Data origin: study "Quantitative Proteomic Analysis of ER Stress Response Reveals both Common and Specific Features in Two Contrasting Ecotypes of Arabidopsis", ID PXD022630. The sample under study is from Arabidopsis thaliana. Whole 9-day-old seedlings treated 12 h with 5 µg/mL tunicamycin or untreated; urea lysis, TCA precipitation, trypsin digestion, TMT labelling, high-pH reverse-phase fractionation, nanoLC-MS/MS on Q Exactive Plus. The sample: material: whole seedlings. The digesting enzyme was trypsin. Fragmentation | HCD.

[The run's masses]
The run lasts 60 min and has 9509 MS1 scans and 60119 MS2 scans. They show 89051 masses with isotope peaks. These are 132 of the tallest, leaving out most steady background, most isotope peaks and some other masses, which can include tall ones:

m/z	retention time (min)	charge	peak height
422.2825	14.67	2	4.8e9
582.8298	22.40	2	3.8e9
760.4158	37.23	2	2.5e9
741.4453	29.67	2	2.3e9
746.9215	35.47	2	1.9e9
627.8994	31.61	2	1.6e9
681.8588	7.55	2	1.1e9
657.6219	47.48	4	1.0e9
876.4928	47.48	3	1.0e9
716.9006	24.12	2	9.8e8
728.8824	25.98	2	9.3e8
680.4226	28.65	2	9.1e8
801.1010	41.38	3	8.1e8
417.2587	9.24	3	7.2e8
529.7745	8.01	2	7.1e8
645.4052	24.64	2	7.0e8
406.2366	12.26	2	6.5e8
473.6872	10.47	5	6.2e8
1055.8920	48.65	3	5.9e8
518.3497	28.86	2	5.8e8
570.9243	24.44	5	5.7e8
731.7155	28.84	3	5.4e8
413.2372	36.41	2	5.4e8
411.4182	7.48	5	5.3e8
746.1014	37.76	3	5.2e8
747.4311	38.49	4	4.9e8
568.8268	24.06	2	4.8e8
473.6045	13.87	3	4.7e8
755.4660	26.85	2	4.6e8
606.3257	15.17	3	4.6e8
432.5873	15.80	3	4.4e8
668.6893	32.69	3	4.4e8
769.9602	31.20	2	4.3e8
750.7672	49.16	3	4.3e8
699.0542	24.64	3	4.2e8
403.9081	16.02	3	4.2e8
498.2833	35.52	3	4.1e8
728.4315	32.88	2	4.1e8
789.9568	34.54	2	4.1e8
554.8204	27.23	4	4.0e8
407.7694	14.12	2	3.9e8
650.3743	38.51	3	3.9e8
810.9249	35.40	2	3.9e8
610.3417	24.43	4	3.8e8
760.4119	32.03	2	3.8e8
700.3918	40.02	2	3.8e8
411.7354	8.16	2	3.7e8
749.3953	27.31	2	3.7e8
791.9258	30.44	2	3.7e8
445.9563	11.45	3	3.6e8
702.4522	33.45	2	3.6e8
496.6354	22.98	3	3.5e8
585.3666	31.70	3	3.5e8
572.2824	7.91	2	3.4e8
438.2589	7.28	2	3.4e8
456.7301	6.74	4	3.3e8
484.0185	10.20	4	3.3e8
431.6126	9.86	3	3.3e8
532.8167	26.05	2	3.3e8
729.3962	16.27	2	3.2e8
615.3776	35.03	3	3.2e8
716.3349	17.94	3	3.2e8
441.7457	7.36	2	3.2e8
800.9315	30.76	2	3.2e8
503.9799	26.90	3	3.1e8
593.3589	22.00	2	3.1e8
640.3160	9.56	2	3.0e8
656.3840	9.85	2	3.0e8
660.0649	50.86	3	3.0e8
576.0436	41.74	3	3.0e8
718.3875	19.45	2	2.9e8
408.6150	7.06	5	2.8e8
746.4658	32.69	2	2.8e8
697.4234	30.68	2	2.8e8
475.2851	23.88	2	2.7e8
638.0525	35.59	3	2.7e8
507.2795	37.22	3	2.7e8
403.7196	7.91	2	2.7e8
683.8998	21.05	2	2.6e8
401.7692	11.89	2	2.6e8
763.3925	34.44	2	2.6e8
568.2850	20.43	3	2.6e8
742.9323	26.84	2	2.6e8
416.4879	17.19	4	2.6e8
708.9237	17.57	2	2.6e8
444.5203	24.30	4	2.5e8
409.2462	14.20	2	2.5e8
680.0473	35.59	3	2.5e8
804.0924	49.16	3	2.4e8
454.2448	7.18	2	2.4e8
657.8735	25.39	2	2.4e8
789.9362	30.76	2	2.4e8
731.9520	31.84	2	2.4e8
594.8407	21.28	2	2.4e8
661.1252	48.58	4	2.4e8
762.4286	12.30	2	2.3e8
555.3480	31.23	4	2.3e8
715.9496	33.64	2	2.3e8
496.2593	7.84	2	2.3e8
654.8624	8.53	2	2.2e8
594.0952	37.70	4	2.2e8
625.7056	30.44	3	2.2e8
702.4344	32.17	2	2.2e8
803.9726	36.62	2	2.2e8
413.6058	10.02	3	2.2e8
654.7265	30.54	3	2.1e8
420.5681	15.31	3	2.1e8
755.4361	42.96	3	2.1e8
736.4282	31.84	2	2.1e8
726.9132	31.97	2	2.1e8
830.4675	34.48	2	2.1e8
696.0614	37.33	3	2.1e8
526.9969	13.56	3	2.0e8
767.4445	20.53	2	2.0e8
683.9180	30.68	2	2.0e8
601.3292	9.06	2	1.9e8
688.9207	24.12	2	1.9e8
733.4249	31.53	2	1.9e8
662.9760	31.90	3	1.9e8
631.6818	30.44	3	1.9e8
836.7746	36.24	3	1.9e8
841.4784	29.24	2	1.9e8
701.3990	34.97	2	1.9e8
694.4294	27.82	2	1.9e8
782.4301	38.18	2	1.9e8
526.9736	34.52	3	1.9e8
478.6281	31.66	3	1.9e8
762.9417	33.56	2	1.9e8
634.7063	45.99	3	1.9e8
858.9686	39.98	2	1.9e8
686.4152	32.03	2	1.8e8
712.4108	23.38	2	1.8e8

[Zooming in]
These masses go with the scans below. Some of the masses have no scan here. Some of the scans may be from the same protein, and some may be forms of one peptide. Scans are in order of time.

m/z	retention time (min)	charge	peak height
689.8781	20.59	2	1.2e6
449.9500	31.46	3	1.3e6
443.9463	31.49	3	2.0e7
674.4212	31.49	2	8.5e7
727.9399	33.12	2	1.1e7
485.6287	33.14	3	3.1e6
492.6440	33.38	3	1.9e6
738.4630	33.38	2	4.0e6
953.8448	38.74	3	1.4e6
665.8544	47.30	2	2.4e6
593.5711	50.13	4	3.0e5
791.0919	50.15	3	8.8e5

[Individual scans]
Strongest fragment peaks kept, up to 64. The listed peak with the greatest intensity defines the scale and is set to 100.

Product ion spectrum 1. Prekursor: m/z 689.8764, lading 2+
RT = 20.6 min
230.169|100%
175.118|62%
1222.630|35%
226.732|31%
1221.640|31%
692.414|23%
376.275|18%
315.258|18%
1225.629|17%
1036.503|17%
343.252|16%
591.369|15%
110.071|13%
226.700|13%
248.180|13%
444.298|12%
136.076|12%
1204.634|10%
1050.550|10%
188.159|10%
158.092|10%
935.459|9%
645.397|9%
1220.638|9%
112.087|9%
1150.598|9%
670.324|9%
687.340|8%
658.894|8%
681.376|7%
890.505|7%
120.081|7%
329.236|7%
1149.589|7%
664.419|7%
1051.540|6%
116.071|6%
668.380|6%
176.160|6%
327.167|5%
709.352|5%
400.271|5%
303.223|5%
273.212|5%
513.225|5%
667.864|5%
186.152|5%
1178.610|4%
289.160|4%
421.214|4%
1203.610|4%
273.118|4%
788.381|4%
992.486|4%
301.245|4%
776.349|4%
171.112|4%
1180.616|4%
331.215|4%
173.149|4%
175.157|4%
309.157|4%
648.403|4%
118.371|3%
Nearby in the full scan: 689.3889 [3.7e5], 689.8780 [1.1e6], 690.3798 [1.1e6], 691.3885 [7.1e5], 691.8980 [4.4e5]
Putative IDs:
1) [+229.1629]-LTFTPTQADR: very strong, 99%
Fragment matches:
- y(1), 175.118
- y(6), 687.340
- y(7), 788.381
- y(8), 935.459
- y(9), 1036.503
- b(1), 343.252
- b(2), 444.298
- b(3), 591.369
- b(4), 692.414
- b(6), 890.505
- b(9), 1204.634
- y(1)-NH3, 158.092
- y(2)-NH3, 273.118
- y(6)-NH3, 670.324
- a(1), 315.258
- a(4), 664.419
- precursor-NH3²⁺, 681.376
- internal-PTQ-H2O, 309.157
- internal-PTQ, 327.167
- internal-PTQAD, 513.225
- immonium R-NH3, 112.087
- immonium F, 120.081
- intact tag, 230.169

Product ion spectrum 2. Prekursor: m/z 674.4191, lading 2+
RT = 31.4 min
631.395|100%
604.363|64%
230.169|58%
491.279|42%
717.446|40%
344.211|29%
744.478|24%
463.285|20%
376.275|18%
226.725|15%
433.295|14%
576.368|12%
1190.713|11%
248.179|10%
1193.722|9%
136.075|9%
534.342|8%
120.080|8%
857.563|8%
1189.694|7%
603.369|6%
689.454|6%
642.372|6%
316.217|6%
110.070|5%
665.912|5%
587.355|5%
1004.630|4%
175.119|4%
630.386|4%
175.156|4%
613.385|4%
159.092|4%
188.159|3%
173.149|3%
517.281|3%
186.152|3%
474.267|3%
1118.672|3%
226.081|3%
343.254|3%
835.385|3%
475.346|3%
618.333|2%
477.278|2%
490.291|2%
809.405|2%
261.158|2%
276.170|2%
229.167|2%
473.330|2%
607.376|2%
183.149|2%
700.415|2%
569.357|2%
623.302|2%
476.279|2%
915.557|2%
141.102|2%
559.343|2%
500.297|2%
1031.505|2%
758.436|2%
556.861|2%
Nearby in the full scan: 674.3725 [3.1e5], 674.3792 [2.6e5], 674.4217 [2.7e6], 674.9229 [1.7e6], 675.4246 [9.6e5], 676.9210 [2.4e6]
Putative IDs:
1) [+229.1629]-NFLLPTGK[+229.1629]: very strong, 99%
Fragment matches:
- y(1), 376.275
- y(2), 433.295
- y(3), 534.342
- y(4), 631.395
- y(5), 744.478
- y(6), 857.563
- y(7), 1004.630
- b(1), 344.211
- b(2), 491.279
- b(3), 604.363
- b(4), 717.446
- y(4)-H2O, 613.385
- b(4)-NH3, 700.415
- a(1), 316.217
- a(2), 463.285
- a(3), 576.368
- a(4), 689.454
- precursor-NH3²⁺, 665.912
- internal-FL, 261.158
- immonium F, 120.080
- intact tag, 230.169

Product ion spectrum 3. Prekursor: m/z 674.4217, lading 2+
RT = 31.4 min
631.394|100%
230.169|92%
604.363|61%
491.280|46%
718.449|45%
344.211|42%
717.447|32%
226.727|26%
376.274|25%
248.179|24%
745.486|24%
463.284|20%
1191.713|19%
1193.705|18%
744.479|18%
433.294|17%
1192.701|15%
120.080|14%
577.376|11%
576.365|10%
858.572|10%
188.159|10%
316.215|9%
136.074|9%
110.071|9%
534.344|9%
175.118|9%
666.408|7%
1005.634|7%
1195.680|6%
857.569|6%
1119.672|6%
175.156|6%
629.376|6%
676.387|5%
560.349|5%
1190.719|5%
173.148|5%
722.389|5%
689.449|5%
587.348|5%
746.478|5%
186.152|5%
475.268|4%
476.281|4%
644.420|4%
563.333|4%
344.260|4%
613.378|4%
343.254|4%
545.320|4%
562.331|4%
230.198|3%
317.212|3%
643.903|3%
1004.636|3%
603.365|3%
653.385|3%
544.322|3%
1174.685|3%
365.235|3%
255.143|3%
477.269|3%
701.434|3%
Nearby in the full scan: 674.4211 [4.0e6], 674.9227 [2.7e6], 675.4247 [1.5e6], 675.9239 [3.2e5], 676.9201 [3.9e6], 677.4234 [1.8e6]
Same precursor as scan 2 and at about the same time. Shared peaks include scan 2's b(4), y(1), y(2), y(3), y(4), y(5), y(6) and y(7).
Putative IDs:
1) [+229.1629]-NFLLPTGK[+229.1629]: very strong, 99%
Fragment matches:
- y(1), 376.274
- y(2), 433.294
- y(3), 534.344
- y(4), 631.394
- y(5), 744.479
- y(6), 857.569
- y(7), 1004.636
- b(1), 344.211
- b(2), 491.280
- b(3), 604.363
- b(4), 717.447
- y(4)-H2O, 613.378
- a(1), 316.215
- a(2), 463.284
- a(3), 576.365
- a(4), 689.449
- immonium F, 120.080
- intact tag, 230.169

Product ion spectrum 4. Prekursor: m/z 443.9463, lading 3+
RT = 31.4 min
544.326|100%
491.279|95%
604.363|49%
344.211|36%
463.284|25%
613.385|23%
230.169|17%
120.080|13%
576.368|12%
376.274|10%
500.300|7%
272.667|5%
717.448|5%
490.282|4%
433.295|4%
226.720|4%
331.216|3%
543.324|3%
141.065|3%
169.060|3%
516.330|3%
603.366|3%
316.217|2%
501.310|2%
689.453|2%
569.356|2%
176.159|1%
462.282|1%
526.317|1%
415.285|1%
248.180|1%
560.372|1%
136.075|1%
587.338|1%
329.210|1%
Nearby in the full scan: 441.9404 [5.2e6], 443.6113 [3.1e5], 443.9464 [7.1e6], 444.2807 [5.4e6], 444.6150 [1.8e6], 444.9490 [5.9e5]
Compared with scan 2, the neutral mass is about 18.01 Da lighter. The peaks in common include that scan's b(1), b(2), b(3), b(4), y(1) and y(2). Shifted by that mass: scan 2's y(3) to 516.330, y(4) to 613.385.
Putative IDs:
1) [+229.1629]-NFLLPT[-18.0106]GK[+229.1629]: strong, 90%
Fragment matches:
- y(1), 376.274
- y(2), 433.295
- y(3), 516.330
- y(4), 613.385
- b(1), 344.211
- b(2), 491.279
- b(3), 604.363
- b(4), 717.448
- y(2)-H2O, 415.285
- b(3)-NH3, 587.338
- a(1), 316.217
- a(2), 463.284
- a(3), 576.368
- a(4), 689.453
- internal-T[-18.0106]G, 141.065
- immonium F, 120.080
- intact tag, 230.169

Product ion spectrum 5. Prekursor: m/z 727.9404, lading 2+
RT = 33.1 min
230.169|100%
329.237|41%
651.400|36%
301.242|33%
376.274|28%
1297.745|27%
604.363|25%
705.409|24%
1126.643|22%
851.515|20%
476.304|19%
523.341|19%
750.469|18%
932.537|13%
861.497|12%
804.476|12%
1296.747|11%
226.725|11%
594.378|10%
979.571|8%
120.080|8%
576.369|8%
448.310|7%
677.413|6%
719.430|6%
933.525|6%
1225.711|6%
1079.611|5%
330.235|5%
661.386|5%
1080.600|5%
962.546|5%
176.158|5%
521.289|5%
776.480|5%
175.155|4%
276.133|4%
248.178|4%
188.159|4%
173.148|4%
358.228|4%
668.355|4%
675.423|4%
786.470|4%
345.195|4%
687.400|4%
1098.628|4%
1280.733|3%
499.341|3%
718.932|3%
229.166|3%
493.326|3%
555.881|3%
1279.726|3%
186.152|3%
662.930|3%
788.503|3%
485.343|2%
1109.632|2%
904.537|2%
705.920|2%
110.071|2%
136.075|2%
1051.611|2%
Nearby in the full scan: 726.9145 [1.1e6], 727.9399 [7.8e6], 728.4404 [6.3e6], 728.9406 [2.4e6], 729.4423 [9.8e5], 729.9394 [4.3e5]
Putative IDs:
1) [+229.1629]-VFQTVGAFK[+229.1629]: very strong, 99%
Fragment matches:
- y(1), 376.274
- y(2), 523.341
- y(3), 594.378
- y(4), 651.400
- y(5), 750.469
- y(6), 851.515
- y(7), 979.571
- y(8), 1126.643
- b(1), 329.237
- b(2), 476.304
- b(3), 604.363
- b(4), 705.409
- b(5), 804.476
- b(6), 861.497
- b(7), 932.537
- b(8), 1079.611
- y(7)-NH3, 962.546
- b(4)-H2O, 687.400
- b(5)-H2O, 786.470
- a(1), 301.242
- a(2), 448.310
- a(3), 576.369
- a(4), 677.413
- a(5), 776.480
- a(7), 904.537
- a(8), 1051.611
- precursor-H2O²⁺, 718.932
- precursor-NH3²⁺, 719.430
- internal-FQ, 276.133
- immonium F, 120.080
- intact tag, 230.169
- b(1) M+1, 330.235
- b(7) M+1, 933.525
- b(8) M+1, 1080.600

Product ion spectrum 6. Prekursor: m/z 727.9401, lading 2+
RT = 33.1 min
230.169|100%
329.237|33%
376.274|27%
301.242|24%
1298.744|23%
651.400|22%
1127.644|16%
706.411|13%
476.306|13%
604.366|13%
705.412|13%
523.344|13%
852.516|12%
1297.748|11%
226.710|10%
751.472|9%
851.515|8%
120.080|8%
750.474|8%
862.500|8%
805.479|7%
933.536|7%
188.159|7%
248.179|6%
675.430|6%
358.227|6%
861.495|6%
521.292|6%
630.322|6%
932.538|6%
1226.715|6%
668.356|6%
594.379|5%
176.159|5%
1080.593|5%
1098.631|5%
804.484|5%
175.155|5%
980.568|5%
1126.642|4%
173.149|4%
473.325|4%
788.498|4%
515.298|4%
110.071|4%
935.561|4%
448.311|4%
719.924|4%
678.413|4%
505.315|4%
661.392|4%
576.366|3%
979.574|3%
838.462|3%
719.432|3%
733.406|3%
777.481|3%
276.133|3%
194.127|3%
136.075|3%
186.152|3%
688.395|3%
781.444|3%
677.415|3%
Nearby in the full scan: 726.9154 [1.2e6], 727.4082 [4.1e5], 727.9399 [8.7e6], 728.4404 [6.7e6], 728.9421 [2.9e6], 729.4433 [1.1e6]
The same precursor as scan 5 and at about the same time. Recurring here: scan 5's y(1), y(2), y(3), y(4), y(5), y(6), y(7) and y(8).
Putative IDs:
1) [+229.1629]-VFQTVGAFK[+229.1629]: very strong, 99%
Fragment matches:
- y(1), 376.274
- y(2), 523.344
- y(3), 594.379
- y(4), 651.400
- y(5), 750.474
- y(6), 851.515
- y(7), 979.574
- y(8), 1126.642
- b(1), 329.237
- b(2), 476.306
- b(3), 604.366
- b(4), 705.412
- b(5), 804.484
- b(6), 861.495
- b(7), 932.538
- a(1), 301.242
- a(2), 448.311
- a(3), 576.366
- a(4), 677.415
- precursor-NH3²⁺, 719.432
- internal-GAF, 276.133
- immonium F, 120.080
- intact tag, 230.169
- precursor-NH3²⁺ M+1, 719.924

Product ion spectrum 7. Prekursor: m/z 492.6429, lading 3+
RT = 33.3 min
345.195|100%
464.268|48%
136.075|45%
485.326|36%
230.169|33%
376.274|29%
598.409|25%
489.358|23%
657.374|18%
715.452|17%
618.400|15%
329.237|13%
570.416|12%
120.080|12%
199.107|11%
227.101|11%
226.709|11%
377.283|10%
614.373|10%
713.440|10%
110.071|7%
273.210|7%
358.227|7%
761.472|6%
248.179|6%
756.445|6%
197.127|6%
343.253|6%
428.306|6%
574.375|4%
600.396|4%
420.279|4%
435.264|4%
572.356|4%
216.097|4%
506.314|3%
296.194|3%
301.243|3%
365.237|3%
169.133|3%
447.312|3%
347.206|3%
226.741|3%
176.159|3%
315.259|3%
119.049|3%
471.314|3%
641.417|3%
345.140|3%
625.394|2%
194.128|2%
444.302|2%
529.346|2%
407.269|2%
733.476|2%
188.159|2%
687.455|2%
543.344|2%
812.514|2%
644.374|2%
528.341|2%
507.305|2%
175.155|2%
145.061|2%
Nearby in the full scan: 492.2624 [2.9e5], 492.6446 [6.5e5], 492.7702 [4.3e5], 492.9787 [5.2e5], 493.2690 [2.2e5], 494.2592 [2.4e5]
Putative IDs:
1) [+229.1629]-VVGIYPEIK[+229.1629]: very strong, 99%
Fragment matches:
- y(1), 376.274
- y(2), 489.358
- y(3), 618.400
- y(4), 715.452
- y(4)²⁺, 358.227
- b(1), 329.237
- b(2), 428.306
- b(3), 485.326
- b(4), 598.409
- b(5), 761.472
- y(3)-H2O, 600.396
- a(1), 301.243
- a(4), 570.416
- a(5), 733.476
- immonium Y, 136.075
- intact tag, 230.169
- y(1) M+1, 377.283

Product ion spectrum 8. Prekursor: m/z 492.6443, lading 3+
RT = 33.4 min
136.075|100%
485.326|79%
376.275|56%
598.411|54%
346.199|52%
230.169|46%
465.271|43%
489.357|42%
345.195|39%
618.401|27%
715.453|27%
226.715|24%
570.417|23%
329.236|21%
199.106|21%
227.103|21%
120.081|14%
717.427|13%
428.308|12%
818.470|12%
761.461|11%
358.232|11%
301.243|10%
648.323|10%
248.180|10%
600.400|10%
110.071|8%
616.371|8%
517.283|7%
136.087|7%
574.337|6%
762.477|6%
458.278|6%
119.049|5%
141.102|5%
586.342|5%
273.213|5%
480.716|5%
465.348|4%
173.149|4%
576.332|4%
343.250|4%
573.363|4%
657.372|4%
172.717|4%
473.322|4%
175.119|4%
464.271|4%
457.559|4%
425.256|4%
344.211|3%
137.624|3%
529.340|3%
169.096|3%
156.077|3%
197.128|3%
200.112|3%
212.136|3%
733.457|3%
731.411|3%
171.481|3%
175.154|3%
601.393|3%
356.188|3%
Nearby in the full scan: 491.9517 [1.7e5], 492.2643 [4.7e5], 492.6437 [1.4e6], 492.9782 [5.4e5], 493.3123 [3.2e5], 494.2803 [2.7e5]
Same precursor as scan 7 and at about the same time. Recurring here: scan 7's b(3), b(4), b(5), y(1), y(2), y(3), y(4) and y(4)²⁺.
Putative IDs:
1) [+229.1629]-VVGIYPEIK[+229.1629]: very strong, 99%
Fragment matches:
- y(1), 376.275
- y(2), 489.357
- y(3), 618.401
- y(4), 715.453
- y(4)²⁺, 358.232
- y(8)²⁺, 574.337
- b(1), 329.236
- b(2), 428.308
- b(3), 485.326
- b(4), 598.411
- b(5), 761.461
- y(3)-H2O, 600.400
- a(1), 301.243
- a(4), 570.417
- internal-PE-CO, 199.106
- internal-PE, 227.103
- immonium Y, 136.075
- intact tag, 230.169
- internal-PE-CO M+1, 200.112
- y(3)-H2O M+1, 601.393
- b(5) M+1, 762.477

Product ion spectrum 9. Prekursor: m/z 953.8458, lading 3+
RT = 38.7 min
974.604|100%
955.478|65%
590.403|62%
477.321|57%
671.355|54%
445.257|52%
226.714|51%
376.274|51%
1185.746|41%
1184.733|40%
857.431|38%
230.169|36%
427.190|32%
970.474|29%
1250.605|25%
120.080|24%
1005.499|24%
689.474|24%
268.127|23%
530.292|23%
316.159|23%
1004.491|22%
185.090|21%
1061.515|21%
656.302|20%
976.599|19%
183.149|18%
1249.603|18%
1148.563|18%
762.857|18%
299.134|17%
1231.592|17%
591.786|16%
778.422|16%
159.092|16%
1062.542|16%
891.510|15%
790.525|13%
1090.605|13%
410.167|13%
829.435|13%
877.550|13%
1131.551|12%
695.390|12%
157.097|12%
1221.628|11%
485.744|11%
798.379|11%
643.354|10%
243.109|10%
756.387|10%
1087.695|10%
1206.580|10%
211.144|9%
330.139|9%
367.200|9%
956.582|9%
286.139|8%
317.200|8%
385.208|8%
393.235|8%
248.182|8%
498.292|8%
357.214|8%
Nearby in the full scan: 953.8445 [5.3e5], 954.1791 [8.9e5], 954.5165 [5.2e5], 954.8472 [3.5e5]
Putative IDs:
1) [+229.1629]-SQPEWFGSTPSNQPLPSTVLTK[+229.1629]: very strong, 99%
Fragment matches:
- y(1), 376.274
- y(2), 477.321
- y(3), 590.403
- y(4), 689.474
- y(5), 790.525
- y(6), 877.550
- y(7), 974.604
- y(8), 1087.695
- y(9), 1184.733
- b(1), 317.200
- b(2), 445.257
- b(4), 671.355
- b(5), 857.431
- b(6), 1004.491
- b(7), 1061.515
- b(8), 1148.563
- b(9), 1249.603
- y(7)-H2O, 956.582
- b(9)-H2O, 1231.592
- a(4), 643.354
- a(5), 829.435
- internal-PS-CO, 157.097
- internal-PL-CO, 183.149
- internal-PS, 185.090
- internal-PL, 211.144
- internal-NQ, 243.109
- internal-STP-H2O, 268.127
- internal-STP, 286.139
- internal-PSN, 299.134
- internal-SNQ, 330.139
- internal-PSTV, 385.208
- internal-PSNQ, 427.190
- internal-PSTVL, 498.292
- immonium F, 120.080
- immonium W, 159.092
- intact tag, 230.169
- b(6) M+1, 1005.499
- y(9) M+1, 1185.746
- b(9) M+1, 1250.605

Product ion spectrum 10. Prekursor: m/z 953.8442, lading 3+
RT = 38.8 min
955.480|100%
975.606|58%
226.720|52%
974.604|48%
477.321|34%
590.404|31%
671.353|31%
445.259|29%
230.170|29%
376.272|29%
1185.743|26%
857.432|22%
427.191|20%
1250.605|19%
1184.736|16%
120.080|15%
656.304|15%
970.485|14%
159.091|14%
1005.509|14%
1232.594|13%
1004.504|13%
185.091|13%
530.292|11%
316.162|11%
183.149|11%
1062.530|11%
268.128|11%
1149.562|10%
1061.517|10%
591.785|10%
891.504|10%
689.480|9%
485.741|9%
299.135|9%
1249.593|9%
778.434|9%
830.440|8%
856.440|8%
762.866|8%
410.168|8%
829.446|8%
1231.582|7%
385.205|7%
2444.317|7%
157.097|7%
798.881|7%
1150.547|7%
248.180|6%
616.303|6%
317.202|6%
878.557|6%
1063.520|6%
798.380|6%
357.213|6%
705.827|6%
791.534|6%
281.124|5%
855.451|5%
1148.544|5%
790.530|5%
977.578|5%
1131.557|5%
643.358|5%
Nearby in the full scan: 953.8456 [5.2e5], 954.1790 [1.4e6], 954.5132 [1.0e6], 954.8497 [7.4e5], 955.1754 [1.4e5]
Same precursor as scan 9 and at about the same time. The peaks in common include scan 9's b(9), y(1), y(2), y(3), y(4), y(5), y(7) and y(9).
Putative IDs:
1) [+229.1629]-SQPEWFGSTPSNQPLPSTVLTK[+229.1629]: very strong, 99%
Fragment matches:
- y(1), 376.272
- y(2), 477.321
- y(3), 590.404
- y(4), 689.480
- y(5), 790.530
- y(7), 974.604
- y(9), 1184.736
- b(1), 317.202
- b(2), 445.259
- b(4), 671.353
- b(5), 857.432
- b(6), 1004.504
- b(7), 1061.517
- b(8), 1148.544
- b(9), 1249.593
- y(15)-NH3²⁺, 891.504
- b(9)-H2O, 1231.582
- b(9)-NH3, 1232.594
- a(4), 643.358
- a(5), 829.446
- internal-PSN-H2O, 281.124
- internal-PSN, 299.135
- internal-PSTV, 385.205
- internal-PSNQ, 427.191
- immonium F, 120.080
- immonium W, 159.091
- intact tag, 230.170
- y(7) M+1, 975.606
- b(6) M+1, 1005.509
- b(7) M+1, 1062.530
- b(7) M+2, 1063.520

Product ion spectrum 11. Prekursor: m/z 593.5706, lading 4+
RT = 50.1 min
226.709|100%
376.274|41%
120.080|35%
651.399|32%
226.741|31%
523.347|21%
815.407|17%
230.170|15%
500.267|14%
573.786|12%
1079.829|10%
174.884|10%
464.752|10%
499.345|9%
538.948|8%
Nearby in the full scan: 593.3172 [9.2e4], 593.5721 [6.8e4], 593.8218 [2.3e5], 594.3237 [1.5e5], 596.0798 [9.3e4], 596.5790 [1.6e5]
Against scan 5, the neutral mass is about 916.39 Da heavier. Shared peaks include scan 5's y(1), y(2) and y(4).
Putative IDs:
1) [+229.1629]-EEAQQLAM[+15.9949]VFQTVGAFK[+229.1629]: strong, 90%
Fragment matches:
- y(1), 376.274
- y(2), 523.347
- y(4), 651.399
- b(5), 815.407
- immonium F, 120.080
- intact tag, 230.170

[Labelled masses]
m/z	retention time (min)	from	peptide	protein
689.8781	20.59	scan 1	[+229.1629]-LTFTPTQADR	Large ribosomal subunit protein bL9c (A0A7G2EQ94)
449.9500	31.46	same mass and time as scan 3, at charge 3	[+229.1629]-NFLLPTGK[+229.1629]	Large ribosomal subunit protein bL9c (A0A7G2EQ94)
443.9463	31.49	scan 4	[+229.1629]-NFLLPT[-18.0106]GK[+229.1629]	Large ribosomal subunit protein bL9c (A0A7G2EQ94)
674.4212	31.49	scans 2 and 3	[+229.1629]-NFLLPTGK[+229.1629]	Large ribosomal subunit protein bL9c (A0A7G2EQ94)
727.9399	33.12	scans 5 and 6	[+229.1629]-VFQTVGAFK[+229.1629]	Large ribosomal subunit protein bL9c (A0A7G2EQ94)
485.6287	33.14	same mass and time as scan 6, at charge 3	[+229.1629]-VFQTVGAFK[+229.1629]	Large ribosomal subunit protein bL9c (A0A7G2EQ94)
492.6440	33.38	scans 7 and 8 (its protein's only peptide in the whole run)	[+229.1629]-VVGIYPEIK[+229.1629]	GDPD5 (or a close relative) (rests on one peptide)
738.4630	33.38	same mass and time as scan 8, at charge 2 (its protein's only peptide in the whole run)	[+229.1629]-VVGIYPEIK[+229.1629]	GDPD5 (or a close relative) (rests on one peptide)
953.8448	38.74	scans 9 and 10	[+229.1629]-SQPEWFGSTPSNQPLPSTVLTK[+229.1629]	Large ribosomal subunit protein bL9c (A0A7G2EQ94)
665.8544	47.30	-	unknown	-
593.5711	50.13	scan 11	[+229.1629]-EEAQQLAM[+15.9949]VFQTVGAFK[+229.1629]	Large ribosomal subunit protein bL9c (A0A7G2EQ94)
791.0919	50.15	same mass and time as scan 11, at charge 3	[+229.1629]-EEAQQLAM[+15.9949]VFQTVGAFK[+229.1629]	Large ribosomal subunit protein bL9c (A0A7G2EQ94)

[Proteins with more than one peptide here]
- Scans 1, 2, 3, 4, 5, 6, 9, 10 and 11: 5 peptides of Large ribosomal subunit protein bL9c (AT9943_LOCUS12757, A0A7G2EQ94). These scans cover residues 713-722, 737-758, 901-908 and 936-952 of its 1021 residues.